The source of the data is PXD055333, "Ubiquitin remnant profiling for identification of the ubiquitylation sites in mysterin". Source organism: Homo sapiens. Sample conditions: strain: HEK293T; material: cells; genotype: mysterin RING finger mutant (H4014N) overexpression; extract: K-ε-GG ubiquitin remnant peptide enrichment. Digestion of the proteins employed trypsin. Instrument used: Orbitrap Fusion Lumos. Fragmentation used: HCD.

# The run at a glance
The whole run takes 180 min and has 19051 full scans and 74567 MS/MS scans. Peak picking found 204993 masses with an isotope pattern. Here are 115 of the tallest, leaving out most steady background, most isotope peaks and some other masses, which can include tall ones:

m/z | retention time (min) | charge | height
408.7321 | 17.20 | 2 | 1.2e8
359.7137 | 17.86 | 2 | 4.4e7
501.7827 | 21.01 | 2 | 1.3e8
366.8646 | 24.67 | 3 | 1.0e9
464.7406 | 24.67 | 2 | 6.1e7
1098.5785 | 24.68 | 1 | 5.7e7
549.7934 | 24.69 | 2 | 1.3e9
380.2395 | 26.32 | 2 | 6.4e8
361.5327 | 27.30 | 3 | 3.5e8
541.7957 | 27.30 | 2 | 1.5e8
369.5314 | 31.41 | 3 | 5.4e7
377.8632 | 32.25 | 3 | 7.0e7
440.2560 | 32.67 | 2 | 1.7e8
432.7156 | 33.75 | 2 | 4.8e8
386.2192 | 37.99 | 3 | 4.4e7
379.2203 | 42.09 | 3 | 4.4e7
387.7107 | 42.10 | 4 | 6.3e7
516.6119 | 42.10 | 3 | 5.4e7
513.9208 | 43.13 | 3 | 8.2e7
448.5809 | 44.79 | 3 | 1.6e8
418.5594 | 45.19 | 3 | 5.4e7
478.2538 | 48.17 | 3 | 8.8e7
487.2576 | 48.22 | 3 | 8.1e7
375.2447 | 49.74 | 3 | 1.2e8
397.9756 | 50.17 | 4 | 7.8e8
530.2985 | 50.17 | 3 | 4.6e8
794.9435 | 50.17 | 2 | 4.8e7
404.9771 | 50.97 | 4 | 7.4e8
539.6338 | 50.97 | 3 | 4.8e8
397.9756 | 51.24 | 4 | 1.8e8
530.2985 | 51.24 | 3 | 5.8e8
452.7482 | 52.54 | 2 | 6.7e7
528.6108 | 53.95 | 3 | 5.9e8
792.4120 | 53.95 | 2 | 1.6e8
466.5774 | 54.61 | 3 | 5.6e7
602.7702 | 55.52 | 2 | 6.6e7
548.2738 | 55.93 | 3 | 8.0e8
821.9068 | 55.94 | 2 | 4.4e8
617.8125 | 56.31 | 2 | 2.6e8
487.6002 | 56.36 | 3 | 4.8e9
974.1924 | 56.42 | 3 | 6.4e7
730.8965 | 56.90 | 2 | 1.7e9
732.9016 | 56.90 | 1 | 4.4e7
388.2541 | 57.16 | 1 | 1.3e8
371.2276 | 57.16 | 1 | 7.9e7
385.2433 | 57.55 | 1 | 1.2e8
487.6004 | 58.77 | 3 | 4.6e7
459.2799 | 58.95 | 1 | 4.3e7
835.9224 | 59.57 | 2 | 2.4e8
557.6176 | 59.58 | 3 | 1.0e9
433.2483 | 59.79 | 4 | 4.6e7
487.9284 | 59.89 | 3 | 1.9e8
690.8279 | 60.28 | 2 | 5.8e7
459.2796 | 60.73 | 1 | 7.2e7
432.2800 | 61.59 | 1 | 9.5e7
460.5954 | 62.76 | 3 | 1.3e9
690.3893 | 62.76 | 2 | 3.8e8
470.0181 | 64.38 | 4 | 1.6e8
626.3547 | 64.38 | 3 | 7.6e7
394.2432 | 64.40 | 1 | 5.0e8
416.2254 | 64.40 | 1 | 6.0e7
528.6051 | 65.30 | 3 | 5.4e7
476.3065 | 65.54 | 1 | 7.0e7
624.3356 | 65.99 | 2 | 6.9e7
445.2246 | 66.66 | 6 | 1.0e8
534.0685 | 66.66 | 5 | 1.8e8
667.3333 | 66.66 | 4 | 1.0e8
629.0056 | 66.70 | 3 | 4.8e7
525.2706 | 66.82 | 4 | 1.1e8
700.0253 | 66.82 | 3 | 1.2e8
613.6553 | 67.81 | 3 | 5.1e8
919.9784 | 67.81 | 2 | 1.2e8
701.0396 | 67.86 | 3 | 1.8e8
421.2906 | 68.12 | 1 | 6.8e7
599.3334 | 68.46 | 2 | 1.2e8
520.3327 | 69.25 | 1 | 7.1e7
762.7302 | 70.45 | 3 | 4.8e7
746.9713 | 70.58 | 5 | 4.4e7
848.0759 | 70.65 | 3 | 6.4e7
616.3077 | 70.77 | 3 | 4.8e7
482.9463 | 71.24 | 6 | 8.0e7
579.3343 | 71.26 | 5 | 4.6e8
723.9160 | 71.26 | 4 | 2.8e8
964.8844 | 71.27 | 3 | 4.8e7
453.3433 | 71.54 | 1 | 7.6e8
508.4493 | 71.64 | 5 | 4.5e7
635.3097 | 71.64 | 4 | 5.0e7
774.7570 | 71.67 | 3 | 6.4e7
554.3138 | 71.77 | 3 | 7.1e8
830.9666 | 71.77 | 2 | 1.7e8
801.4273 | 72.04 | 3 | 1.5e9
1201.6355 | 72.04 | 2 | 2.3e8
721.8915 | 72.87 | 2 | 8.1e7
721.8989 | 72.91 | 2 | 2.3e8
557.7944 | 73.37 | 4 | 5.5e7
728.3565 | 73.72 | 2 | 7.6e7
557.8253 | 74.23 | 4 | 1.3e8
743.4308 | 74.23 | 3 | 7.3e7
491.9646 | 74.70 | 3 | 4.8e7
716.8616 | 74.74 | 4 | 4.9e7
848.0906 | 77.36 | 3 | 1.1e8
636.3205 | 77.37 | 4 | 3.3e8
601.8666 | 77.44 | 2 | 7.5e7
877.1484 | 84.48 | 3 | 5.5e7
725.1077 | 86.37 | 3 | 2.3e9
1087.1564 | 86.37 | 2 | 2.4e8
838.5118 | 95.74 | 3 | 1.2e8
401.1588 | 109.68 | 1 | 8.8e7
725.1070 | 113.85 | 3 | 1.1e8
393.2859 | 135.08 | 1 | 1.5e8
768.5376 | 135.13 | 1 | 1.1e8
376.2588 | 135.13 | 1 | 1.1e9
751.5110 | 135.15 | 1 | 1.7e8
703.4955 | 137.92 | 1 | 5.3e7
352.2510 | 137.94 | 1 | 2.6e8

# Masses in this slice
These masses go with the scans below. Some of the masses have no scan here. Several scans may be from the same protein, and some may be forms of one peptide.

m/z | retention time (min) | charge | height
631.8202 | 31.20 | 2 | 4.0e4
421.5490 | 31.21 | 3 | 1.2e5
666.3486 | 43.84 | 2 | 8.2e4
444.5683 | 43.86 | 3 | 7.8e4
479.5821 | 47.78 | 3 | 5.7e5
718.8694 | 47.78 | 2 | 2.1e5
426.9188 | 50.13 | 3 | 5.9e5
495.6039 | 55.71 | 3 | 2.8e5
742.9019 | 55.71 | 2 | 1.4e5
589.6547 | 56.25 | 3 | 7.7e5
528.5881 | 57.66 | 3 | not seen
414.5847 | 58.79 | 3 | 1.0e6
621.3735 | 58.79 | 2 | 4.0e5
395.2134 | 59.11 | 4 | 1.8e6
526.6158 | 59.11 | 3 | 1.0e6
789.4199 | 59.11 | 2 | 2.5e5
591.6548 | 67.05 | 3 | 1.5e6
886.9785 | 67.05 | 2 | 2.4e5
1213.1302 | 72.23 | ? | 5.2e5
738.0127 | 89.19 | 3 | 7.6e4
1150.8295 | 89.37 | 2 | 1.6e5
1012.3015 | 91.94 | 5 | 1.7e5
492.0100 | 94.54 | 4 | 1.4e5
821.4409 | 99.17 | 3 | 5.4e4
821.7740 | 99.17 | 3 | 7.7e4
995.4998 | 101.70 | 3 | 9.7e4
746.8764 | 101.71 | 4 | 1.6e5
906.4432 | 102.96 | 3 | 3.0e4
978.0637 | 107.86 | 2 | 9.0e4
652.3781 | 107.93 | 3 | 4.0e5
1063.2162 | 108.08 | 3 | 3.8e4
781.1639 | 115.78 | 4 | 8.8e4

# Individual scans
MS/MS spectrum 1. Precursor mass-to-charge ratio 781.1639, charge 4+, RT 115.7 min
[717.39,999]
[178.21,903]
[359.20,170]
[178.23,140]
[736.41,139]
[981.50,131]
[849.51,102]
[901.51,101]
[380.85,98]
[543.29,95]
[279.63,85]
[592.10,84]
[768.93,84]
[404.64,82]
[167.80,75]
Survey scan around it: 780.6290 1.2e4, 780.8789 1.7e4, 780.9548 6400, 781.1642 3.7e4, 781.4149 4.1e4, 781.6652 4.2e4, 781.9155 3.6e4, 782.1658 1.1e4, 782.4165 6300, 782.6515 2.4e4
Peak identities: y6 (717.39), y6^2 (359.20), y8 +AI (901.51), b6 (736.41)
Assignment: TNFFLLLQAVNSHC[Carbamidomethyl]FPAFLAIPPTQFK, 60%
From: Exportin-1 (XPO1, O14980), if the peptide is right

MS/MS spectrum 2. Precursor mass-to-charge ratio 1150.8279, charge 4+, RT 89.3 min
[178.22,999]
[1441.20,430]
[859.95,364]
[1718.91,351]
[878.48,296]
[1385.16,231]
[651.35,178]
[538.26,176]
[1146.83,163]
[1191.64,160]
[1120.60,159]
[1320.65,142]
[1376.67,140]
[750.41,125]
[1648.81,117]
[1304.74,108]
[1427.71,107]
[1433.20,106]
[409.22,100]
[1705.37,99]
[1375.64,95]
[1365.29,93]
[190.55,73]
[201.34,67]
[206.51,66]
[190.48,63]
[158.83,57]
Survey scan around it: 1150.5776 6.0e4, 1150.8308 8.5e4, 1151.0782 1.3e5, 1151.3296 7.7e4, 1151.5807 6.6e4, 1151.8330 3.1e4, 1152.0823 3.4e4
Peak identities: none made
Assignment: no reliable match

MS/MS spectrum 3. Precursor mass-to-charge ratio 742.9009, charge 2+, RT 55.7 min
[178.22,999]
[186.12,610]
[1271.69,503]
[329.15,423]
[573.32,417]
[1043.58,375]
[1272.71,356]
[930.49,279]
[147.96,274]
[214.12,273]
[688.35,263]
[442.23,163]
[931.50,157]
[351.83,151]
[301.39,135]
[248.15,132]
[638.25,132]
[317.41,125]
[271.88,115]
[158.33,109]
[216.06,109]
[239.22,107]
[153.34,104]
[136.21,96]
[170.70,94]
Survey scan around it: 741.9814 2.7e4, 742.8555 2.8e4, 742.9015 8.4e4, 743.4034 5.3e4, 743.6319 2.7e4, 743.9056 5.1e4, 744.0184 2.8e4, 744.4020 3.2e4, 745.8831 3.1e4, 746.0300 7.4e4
Peak identities: y5 (573.32), y6 +D (688.35), y7 +K[GG] (930.49), y8 +L (1043.58), y10 +DI (1271.69), b2 +NV (214.12), b3 +D (329.15), b4 +I (442.23), a2 (186.12)
Assignment: NVDILK[GG]DPETVK, 99%
From: Exportin-1 (XPO1, O14980)

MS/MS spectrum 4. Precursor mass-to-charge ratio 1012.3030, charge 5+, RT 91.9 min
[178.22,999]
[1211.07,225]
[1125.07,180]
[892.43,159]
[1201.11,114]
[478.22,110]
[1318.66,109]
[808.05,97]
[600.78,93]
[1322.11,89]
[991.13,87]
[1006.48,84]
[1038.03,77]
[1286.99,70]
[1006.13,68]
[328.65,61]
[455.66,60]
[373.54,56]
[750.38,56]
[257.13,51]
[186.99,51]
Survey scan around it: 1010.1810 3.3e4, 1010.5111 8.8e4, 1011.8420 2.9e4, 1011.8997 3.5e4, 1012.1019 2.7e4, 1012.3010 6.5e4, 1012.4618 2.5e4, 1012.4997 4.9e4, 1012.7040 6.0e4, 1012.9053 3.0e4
Peak identities: none made
Assignment: unknown

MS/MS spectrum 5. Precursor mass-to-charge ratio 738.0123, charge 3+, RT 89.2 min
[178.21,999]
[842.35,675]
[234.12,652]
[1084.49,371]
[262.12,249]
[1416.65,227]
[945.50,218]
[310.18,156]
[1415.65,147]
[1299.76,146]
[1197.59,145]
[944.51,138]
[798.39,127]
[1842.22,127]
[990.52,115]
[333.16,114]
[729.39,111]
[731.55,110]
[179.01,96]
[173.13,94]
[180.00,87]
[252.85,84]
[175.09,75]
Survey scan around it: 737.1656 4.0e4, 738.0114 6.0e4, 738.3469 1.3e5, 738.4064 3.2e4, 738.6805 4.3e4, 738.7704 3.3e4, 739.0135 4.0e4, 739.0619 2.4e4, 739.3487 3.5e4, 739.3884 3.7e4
Peak identities: y2 +YK (310.18), y8 (842.35), y9 +K[GG] (1084.49), y12 +SMI (1415.65), b2 +NF (262.12), b3 +A (333.16), a2 (234.12), y12 13C (1416.65)
Assignment: NFATSLYSMIK[GG]GDTSGDYK, 90%
From: Annexin A5 (ANXA5, P08758)

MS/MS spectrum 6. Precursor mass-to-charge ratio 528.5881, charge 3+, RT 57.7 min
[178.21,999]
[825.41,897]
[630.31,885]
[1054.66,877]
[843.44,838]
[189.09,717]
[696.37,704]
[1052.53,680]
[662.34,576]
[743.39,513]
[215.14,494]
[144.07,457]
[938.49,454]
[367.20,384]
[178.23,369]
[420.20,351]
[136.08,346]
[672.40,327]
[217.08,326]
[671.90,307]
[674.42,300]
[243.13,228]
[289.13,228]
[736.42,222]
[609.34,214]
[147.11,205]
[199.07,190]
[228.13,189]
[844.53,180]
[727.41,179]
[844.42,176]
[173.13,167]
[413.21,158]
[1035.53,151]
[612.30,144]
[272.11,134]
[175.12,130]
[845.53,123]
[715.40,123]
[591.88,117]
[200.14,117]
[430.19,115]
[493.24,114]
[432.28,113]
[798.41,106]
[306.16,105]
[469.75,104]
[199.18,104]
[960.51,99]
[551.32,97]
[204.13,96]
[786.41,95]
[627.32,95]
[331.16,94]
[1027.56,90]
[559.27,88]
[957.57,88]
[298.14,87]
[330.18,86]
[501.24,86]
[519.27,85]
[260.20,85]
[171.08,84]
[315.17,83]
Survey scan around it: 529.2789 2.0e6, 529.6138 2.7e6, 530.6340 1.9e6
Peak identities: y1 +R (175.12), y2 +M (306.16), y3 +N (420.20), y4 +K[GG] (662.34), y5 +Y (825.41), y5^2 (413.21), y6 +L (938.49), y6^2 (469.75), y7 +N (1052.53), b2 +DT (217.08), y2-NH3 (289.13), b2-H2O (199.07), a2 (189.09), internal-SIN (315.17), internal-DSIN (430.19), Imm-Y (136.08)
Assignment: DTDSINLYK[GG]NMR, 99%
From: Exportin-1 (XPO1, O14980)

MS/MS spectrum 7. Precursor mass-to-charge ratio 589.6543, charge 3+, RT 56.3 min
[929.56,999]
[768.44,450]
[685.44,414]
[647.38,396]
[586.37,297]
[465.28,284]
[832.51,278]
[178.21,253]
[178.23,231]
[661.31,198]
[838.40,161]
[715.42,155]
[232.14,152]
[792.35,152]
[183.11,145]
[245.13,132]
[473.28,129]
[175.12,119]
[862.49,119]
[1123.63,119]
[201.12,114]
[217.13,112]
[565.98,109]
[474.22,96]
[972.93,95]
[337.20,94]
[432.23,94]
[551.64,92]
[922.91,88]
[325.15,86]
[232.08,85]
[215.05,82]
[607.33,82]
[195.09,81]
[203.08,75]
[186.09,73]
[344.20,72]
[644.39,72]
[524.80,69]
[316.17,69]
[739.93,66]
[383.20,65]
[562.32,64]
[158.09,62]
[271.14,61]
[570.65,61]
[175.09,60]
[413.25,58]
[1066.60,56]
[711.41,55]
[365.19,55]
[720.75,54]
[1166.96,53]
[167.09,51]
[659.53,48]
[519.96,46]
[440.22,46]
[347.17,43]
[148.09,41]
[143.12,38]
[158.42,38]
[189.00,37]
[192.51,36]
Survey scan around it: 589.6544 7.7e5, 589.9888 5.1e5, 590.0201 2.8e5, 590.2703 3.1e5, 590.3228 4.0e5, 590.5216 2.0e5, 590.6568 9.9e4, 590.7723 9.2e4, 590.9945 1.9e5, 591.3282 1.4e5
Peak identities: y1 +R (175.12), y2 +G (232.14), y4 +QL (473.28), y5 +I (586.37), y6 +V (685.44), y7 +F (832.51), y8 +P (929.56), y8^2 (465.28), y10 +GH (1123.63), y10^2 (562.32), y12^2 +AV (647.38), y13^2 +K[GG] (768.44), b2 +AC[Carbamidomethyl] (232.08), b3 +K[GG] (474.22), b7 (838.40), y1-NH3 (158.09), internal-GH-CO (167.09), internal-GH (195.09), internal-PF-CO (217.13), internal-PF (245.13), internal-PFV (344.20), internal-AVGH (365.19), internal-K[GG]AV (413.25)
Assignment: AC[Carbamidomethyl]K[GG]AVGHPFVIQLGR, 99%
From: Exportin-1 (XPO1, O14980)

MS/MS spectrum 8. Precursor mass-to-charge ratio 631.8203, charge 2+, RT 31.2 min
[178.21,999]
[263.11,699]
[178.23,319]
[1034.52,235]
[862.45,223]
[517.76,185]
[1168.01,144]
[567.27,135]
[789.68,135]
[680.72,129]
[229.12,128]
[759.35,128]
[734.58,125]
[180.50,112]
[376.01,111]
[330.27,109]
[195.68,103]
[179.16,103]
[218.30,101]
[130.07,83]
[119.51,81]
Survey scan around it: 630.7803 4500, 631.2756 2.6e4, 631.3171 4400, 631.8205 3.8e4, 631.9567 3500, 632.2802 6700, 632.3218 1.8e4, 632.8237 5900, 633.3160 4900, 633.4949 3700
Peak identities: y7 (862.45), y9 +TA (1034.52), y9^2 (517.76), b2 +VE (229.12)
Assignment: VETAADGK[GG]TTR, 60%
From: General transcription factor IIE subunit 1 (GTF2E1, P29083), if the peptide is right

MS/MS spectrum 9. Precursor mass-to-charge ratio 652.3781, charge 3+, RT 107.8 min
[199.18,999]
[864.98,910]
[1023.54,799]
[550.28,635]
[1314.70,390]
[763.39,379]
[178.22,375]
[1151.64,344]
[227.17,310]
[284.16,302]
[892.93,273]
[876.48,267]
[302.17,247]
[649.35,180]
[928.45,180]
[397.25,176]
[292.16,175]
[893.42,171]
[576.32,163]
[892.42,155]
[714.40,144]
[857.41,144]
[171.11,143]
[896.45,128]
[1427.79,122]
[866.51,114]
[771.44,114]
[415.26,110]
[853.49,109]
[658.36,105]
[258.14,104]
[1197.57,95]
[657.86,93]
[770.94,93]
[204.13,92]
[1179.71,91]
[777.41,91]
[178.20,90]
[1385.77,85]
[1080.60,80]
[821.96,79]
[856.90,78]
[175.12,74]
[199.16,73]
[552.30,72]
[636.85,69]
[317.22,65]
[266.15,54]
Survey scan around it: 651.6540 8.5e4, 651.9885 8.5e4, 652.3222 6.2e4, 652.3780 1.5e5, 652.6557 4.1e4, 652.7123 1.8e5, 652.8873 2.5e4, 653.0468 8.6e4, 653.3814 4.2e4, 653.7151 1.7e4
Peak identities: y1 +R (175.12), y4 +PMF (550.28), y5 +V (649.35), y6 +N (763.39), y7 +L (876.48), y8 +F (1023.54), y9 +K (1151.64), y9^2 (576.32), y10 +Y (1314.70), y10^2 (657.86), y11 +I (1427.79), y11^2 (714.40), y12^2 +L (770.94), y14^2 +ST (864.98), b2 +LI (227.17), b4 +ST (415.26), b4-H2O (397.25), a2 (199.18), internal-IST-H2O (284.16), internal-YK (292.16), internal-IST (302.17), y10^2 13C (658.36), y12^2 13C (771.44)
Assignment: LISTLIYKFLNVPMFR, 99%
From: Exportin-1 (XPO1, O14980)

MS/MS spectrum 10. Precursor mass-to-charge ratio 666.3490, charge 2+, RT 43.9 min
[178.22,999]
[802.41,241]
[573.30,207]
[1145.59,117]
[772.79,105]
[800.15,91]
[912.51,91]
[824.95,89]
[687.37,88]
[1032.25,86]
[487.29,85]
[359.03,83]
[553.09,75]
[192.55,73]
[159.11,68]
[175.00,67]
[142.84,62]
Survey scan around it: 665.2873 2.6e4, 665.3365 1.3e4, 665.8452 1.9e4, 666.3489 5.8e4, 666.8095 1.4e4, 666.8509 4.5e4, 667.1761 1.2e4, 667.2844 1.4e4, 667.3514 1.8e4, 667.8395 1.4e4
Peak identities: y5 (487.29), y7 +AE (687.37), y8 +D (802.41), y10 +TK[GG] (1145.59), y10^2 (573.30), a2 (159.11)
Assignment: SVTK[GG]DAEGLAAR, 90%
From: Integrator complex subunit 4 (INTS4, Q96HW7)

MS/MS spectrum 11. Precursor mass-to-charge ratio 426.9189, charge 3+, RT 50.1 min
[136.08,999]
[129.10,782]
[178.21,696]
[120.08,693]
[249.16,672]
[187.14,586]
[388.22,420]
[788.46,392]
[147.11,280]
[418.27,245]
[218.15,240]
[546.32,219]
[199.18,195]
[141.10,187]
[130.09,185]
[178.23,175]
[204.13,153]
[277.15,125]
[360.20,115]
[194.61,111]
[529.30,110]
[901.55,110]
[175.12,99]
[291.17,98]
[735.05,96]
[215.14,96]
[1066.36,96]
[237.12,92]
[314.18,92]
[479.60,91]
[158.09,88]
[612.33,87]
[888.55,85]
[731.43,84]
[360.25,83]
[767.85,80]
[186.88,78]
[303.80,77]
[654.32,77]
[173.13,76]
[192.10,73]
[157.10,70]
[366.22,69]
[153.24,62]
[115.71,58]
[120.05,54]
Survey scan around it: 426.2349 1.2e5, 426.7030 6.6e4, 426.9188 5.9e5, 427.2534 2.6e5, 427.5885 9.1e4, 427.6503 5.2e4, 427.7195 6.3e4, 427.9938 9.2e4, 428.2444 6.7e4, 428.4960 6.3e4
Peak identities: y1 +K (147.11), y2 +A (218.15), y4 +SL (418.27), y5 +Q (546.32), y6 +K[GG] (788.46), y7 +L (901.55), b2 +LY (277.15), y1-H2O (129.10), y1-NH3 (130.09), y5-NH3 (529.30), b3-H2O (360.20), a2 (249.16), Imm-Y (136.08)
Assignment: LYTLK[GG]QSLAK, 99%
From: Translin-associated protein X (TSNAX, Q99598)

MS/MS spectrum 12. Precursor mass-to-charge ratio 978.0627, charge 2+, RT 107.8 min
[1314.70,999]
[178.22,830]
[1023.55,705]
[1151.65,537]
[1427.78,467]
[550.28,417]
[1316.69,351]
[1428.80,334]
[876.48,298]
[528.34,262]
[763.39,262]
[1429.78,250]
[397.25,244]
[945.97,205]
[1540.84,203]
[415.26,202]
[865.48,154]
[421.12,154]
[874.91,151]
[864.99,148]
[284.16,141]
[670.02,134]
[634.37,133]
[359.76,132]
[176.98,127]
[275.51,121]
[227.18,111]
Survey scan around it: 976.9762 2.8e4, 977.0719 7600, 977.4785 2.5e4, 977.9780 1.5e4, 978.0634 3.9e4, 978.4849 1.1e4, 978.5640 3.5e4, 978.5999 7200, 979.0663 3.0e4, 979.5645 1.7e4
The same neutral mass as scan 9, at another charge and at about the same time. Shared peaks include scan 9's y4, y6, y7, y8, y9, y10, y11 and y14^2.
Peak identities: y4 (550.28), y6 +NV (763.39), y7 +L (876.48), y8 +F (1023.55), y9 +K (1151.65), y10 +Y (1314.70), y11 +I (1427.78), y14^2 +STL (864.99), b2 +LI (227.18), b4 +ST (415.26), b5 +L (528.34), b4-H2O (397.25)
Assignment: LISTLIYKFLNVPMFR, 99%
From: Exportin-1 (XPO1, O14980)

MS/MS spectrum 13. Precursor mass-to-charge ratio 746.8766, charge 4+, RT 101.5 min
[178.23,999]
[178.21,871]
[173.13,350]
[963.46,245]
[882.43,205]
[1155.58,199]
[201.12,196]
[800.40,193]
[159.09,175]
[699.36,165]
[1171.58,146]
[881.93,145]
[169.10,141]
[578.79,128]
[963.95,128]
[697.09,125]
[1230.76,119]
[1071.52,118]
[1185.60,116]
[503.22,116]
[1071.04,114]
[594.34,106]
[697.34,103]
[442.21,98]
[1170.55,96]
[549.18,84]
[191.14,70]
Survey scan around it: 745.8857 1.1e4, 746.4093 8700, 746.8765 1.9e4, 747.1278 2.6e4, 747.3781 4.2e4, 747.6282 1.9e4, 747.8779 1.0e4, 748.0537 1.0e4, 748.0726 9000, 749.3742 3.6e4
Peak identities: y11 (1155.58), y12^2 +K[GG] (699.36), y14^2 +AM (800.40), y15^2 +Y (881.93), y16^2 +Y (963.46), y20^2 (1170.55), b2 +SI (201.12), a2 (173.13), y15^2 13C (882.43)
Assignment: SIPAYLAETLYYAMK[GG]GAGTDDHTLIR, 90%
From: Annexin A5 (ANXA5, P08758)

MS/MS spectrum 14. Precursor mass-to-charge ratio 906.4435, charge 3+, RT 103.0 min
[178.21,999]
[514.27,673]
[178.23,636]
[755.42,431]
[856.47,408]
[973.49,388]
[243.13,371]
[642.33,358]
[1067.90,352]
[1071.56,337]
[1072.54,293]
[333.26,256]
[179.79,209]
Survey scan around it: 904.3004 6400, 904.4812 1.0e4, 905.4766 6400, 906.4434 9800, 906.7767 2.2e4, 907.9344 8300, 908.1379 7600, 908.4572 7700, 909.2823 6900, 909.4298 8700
Peak identities: y4 (514.27), y5 +Q (642.33), y6 +L (755.42), y7 +T (856.47), y9 +SQ (1071.56), b2 +EL (243.13)
Assignment: ELVNFFK[GG]EFC[Carbamidomethyl]AFSQTLQPQNR, 90%
From: Serine/threonine-protein phosphatase 4 regulatory subunit 3B (PPP4R3B, Q5MIZ7)

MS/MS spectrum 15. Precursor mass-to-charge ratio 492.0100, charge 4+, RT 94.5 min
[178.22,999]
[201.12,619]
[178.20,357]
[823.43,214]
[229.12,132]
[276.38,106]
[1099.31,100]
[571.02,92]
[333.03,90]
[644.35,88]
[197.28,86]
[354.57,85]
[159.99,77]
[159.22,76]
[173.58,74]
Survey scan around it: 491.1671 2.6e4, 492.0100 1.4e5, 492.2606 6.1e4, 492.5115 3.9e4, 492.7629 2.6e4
Peak identities: y6 (823.43), b2 +DL (229.12), a2 (201.12)
Assignment: DLLDDLKSELTGK[GG]FEK, 50%; alternatively DLLDDLKSELTGKFEK[GG], 5%
Positional isomers that this scan does not fully resolve.
From: Annexin A5 (ANXA5, P08758), if the peptide is right

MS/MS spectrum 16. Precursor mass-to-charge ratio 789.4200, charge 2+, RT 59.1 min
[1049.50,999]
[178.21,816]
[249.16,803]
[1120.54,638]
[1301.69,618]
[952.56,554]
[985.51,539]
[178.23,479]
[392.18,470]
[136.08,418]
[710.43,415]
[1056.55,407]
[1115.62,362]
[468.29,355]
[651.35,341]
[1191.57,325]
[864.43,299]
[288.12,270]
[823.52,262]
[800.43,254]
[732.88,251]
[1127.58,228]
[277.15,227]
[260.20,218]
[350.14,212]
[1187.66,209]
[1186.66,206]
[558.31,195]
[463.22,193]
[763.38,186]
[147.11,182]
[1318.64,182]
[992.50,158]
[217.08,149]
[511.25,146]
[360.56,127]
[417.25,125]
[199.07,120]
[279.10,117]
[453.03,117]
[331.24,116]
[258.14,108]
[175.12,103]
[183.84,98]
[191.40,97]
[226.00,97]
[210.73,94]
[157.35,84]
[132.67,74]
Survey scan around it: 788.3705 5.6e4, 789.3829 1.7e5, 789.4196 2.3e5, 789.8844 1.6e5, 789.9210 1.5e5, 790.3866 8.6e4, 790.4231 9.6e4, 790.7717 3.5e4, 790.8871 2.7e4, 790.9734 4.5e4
Peak identities: y1 +K (147.11), y2 +L (260.20), y3 +A (331.24), y4 +H (468.29), y5 +K[GG] (710.43), y6 +L (823.52), y7 +E (952.56), y8 +Y (1115.62), y8^2 (558.31), y9 +A (1186.66), y10 +D (1301.69), y10^2 (651.35), y11^2 +Y (732.88), b2 +LY (277.15), b3 +D (392.18), b4 +A (463.22), b10 (1318.64), a2 (249.16), internal-YD (279.10), internal-YDA (350.14), Imm-Y (136.08), y9 13C (1187.66)
Assignment: LYDAYELK[GG]HALK, 99%
From: Annexin A5 (ANXA5, P08758)
Further peaks fit a co-eluting peptide: GLSEAAGQTAQM[Oxidation]LER [z=2] - y1 (175.12), b3 (258.14), y3 (417.25), y7 (864.43), y9 (1049.50), y10 (1120.54)

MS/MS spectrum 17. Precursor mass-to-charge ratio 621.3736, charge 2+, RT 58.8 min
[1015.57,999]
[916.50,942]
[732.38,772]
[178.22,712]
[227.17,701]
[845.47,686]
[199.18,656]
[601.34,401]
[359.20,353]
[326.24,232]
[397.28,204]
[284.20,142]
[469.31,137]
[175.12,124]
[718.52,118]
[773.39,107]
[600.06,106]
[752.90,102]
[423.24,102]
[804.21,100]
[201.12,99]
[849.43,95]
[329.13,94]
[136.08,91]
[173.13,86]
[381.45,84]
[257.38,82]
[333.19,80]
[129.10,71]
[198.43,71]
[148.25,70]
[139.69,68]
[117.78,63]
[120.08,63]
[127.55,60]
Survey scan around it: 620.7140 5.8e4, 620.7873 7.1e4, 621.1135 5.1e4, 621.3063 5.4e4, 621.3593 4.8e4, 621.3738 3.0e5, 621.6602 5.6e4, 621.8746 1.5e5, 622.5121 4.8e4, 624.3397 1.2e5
Peak identities: y1 +R (175.12), y3 +PS (359.20), y4 +K[GG] (601.34), y5 +M (732.38), y6 +L (845.47), y7 +A (916.50), y8 +V (1015.57), b2 +LI (227.17), b3 +V (326.24), b4 +A (397.28), a2 (199.18), internal-IVA (284.20)
Assignment: LIVALMK[GG]PSR, 99%
From: Annexin A5 (ANXA5, P08758)

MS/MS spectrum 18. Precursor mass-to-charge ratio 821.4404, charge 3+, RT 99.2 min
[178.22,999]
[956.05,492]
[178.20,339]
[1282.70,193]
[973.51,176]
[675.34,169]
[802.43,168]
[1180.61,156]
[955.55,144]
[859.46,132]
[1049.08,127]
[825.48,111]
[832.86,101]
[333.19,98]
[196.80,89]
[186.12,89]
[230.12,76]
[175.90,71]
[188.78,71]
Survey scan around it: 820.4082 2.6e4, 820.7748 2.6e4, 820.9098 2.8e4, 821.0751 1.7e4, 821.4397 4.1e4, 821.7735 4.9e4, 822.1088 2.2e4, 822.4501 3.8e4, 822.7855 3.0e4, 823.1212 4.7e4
Peak identities: y3 +GTR (333.19), y6 +LDN (675.34), y8 +AL (859.46), y9 +N (973.51), y12 +PVI (1282.70), b9 (1180.61), b13^2 (802.43)
Assignment: YITK[GG]GNLFEPVINALLDNGTR, 90%
From: Serine/threonine-protein phosphatase 4 regulatory subunit 3B (PPP4R3B, Q5MIZ7)

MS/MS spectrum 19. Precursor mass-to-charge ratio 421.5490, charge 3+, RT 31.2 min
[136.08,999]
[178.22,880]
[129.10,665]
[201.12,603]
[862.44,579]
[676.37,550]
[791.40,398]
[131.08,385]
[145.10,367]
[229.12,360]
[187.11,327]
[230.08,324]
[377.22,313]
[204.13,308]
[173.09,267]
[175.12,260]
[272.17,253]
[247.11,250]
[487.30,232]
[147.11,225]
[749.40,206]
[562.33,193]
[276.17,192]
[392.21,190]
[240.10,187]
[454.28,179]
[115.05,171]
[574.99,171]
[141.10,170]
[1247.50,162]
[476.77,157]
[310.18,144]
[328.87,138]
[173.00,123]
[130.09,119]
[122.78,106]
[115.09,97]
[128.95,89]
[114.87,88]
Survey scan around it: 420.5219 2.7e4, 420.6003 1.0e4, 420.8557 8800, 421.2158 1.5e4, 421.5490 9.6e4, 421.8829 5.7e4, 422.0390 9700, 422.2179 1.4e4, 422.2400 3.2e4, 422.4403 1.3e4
Peak identities: y1 +R (175.12), y2 +T (276.17), y3 +T (377.22), y4^2 +K[GG] (310.18), y5 +G (676.37), y6 +D (791.40), y7 +A (862.44), b2 +VE (229.12), a2 (201.12)
Assignment: VETAADGK[GG]TTR, 99%
From: General transcription factor IIE subunit 1 (GTF2E1, P29083)

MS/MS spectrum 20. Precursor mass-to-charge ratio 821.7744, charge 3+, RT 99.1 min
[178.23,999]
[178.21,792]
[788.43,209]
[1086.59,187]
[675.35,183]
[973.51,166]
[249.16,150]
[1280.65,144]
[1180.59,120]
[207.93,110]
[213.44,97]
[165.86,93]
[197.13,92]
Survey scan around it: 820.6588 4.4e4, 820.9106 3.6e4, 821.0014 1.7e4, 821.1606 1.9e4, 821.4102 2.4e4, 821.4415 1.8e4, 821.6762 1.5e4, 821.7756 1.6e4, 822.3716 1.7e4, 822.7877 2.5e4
Peak identities: y6 (675.35), y7 +L (788.43), y9 +NA (973.51), y10 +I (1086.59), b9 (1180.59), a2 (249.16)
Assignment: YITK[GG]GNLFEPVINALLDNGTR isolated at M+1, 90%
From: Serine/threonine-protein phosphatase 4 regulatory subunit 3B (PPP4R3B, Q5MIZ7)

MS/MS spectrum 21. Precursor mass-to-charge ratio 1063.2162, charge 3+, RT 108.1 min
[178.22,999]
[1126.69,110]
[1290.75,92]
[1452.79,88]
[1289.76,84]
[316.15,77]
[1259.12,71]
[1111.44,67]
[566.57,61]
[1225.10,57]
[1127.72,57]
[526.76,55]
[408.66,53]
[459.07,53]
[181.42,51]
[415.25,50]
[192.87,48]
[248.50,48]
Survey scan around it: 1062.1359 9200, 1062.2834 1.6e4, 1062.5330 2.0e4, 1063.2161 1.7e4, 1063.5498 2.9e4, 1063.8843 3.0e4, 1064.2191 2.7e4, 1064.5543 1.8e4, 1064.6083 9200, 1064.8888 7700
Peak identities: y10 (1126.69), y11 +Y (1289.76), y12 +Y (1452.79), y20^2 (1259.12), b3 +VDT (316.15)
Assignment: VDTILEFSQNMNTK[GG]YYGLQILENVIK, 55%
From: Exportin-1 (XPO1, O14980), if the peptide is right

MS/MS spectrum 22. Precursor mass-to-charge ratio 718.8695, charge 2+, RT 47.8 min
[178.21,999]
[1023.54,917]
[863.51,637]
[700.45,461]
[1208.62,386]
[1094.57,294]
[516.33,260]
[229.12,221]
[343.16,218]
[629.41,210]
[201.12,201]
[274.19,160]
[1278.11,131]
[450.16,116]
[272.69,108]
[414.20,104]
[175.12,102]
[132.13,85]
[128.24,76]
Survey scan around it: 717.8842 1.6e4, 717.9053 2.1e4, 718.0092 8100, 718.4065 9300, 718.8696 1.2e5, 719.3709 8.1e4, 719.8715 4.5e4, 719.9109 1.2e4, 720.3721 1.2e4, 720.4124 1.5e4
Peak identities: y1 +R (175.12), y2 +V (274.19), y3 +K[GG] (516.33), y4 +L (629.41), y5 +A (700.45), y6 +Y (863.51), y7 +C[Carbamidomethyl] (1023.54), y8 +A (1094.57), y9 +N (1208.62), b2 +VE (229.12), b3 +N (343.16), b4 +A (414.20), a2 (201.12)
Assignment: VENAC[Carbamidomethyl]YALK[GG]VR, 99%
From: Translin-associated protein X (TSNAX, Q99598)

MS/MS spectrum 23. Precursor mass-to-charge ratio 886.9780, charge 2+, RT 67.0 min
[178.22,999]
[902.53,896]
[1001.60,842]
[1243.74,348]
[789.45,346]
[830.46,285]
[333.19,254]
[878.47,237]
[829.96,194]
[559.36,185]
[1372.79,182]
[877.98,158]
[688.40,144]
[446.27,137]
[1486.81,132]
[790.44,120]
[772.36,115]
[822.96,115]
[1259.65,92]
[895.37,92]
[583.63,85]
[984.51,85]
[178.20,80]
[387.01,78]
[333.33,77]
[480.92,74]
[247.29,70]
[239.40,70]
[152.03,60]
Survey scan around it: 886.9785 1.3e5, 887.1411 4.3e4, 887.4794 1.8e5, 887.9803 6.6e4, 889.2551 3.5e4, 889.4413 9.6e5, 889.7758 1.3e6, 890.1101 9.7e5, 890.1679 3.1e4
Peak identities: y3 +ASR (333.19), y4 +I (446.27), y5 +I (559.36), y6 +E (688.40), y7 +T (789.45), y8 +L (902.53), y9 +V (1001.60), y10 +K[GG] (1243.74), y11 +E (1372.79), y12 +N (1486.81), y14^2 +GT (822.96), b7 (772.36), b9 +VL (984.51), precursor-H2O^2 (877.98), precursor-NH3^2 (878.47)
Assignment: GAGTNEK[GG]VLTEIIASR, 99%
From: Annexin A5 (ANXA5, P08758)

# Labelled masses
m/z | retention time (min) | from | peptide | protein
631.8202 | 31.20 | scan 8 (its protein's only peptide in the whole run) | VETAADGK[GG]TTR (uncertain) | GTF2E1, if the peptide is right (rests on one peptide)
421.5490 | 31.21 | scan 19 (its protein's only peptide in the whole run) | VETAADGK[GG]TTR | GTF2E1 (rests on one peptide)
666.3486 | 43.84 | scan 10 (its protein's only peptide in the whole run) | SVTK[GG]DAEGLAAR | INTS4 (rests on one peptide)
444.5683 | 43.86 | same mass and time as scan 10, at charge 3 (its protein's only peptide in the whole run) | SVTK[GG]DAEGLAAR | INTS4 (rests on one peptide)
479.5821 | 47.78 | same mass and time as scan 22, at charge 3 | VENAC[Carbamidomethyl]YALK[GG]VR | TSNAX
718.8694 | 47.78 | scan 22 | VENAC[Carbamidomethyl]YALK[GG]VR | TSNAX
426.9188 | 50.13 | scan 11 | LYTLK[GG]QSLAK | TSNAX
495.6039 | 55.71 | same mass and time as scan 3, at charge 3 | NVDILK[GG]DPETVK | XPO1
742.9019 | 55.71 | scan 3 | NVDILK[GG]DPETVK | XPO1
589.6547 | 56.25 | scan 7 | AC[Carbamidomethyl]K[GG]AVGHPFVIQLGR | XPO1
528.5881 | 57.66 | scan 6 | DTDSINLYK[GG]NMR | XPO1
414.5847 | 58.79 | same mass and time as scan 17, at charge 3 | LIVALMK[GG]PSR | ANXA5
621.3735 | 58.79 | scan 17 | LIVALMK[GG]PSR | ANXA5
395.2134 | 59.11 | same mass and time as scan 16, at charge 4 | LYDAYELK[GG]HALK | ANXA5
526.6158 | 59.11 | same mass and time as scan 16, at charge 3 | LYDAYELK[GG]HALK | ANXA5
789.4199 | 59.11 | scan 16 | LYDAYELK[GG]HALK | ANXA5
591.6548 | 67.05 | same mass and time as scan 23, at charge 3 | GAGTNEK[GG]VLTEIIASR | ANXA5
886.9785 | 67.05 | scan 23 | GAGTNEK[GG]VLTEIIASR | ANXA5
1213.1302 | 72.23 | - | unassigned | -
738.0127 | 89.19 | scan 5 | NFATSLYSMIK[GG]GDTSGDYK | ANXA5
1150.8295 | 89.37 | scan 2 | unassigned | -
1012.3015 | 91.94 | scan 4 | unassigned | -
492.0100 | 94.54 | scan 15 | DLLDDLKSELTGK[GG]FEK (only a guess) | ANXA5, if the peptide is right
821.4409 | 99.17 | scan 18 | YITK[GG]GNLFEPVINALLDNGTR | PPP4R3B
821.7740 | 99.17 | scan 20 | YITK[GG]GNLFEPVINALLDNGTR isolated at M+1 | PPP4R3B
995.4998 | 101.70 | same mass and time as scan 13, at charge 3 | SIPAYLAETLYYAMK[GG]GAGTDDHTLIR | ANXA5
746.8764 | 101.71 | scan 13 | SIPAYLAETLYYAMK[GG]GAGTDDHTLIR | ANXA5
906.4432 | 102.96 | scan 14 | ELVNFFK[GG]EFC[Carbamidomethyl]AFSQTLQPQNR | PPP4R3B
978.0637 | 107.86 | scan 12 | LISTLIYKFLNVPMFR | XPO1
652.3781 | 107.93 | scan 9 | LISTLIYKFLNVPMFR | XPO1
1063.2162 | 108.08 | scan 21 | VDTILEFSQNMNTK[GG]YYGLQILENVIK (uncertain) | XPO1, if the peptide is right
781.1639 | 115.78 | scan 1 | TNFFLLLQAVNSHC[Carbamidomethyl]FPAFLAIPPTQFK (uncertain) | XPO1, if the peptide is right

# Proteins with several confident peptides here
- Scans 3, 6, 7, 9 and 12: 4 peptides of Exportin-1 (XPO1, O14980). These scans cover residues 246-261, 447-458, 675-686 and 698-712 of its 1071 residues. Scans 1 and 21 may belong here too.
- Scans 5, 13, 16, 17 and 23: 5 peptides of Annexin A5 (ANXA5, P08758). These scans cover residues 80-117, 246-271 and 291-309 of its 320 residues. Scan 15 may belong here too.
- Scans 11 and 22: 2 peptides of Translin-associated protein X (TSNAX, Q99598). These scans cover residues 243-263 of its 290 residues.
- Scans 14, 18 and 20: 2 peptides of Serine/threonine-protein phosphatase 4 regulatory subunit 3B (PPP4R3B, Q5MIZ7). These scans cover residues 332-352 and 608-628 of its 849 residues.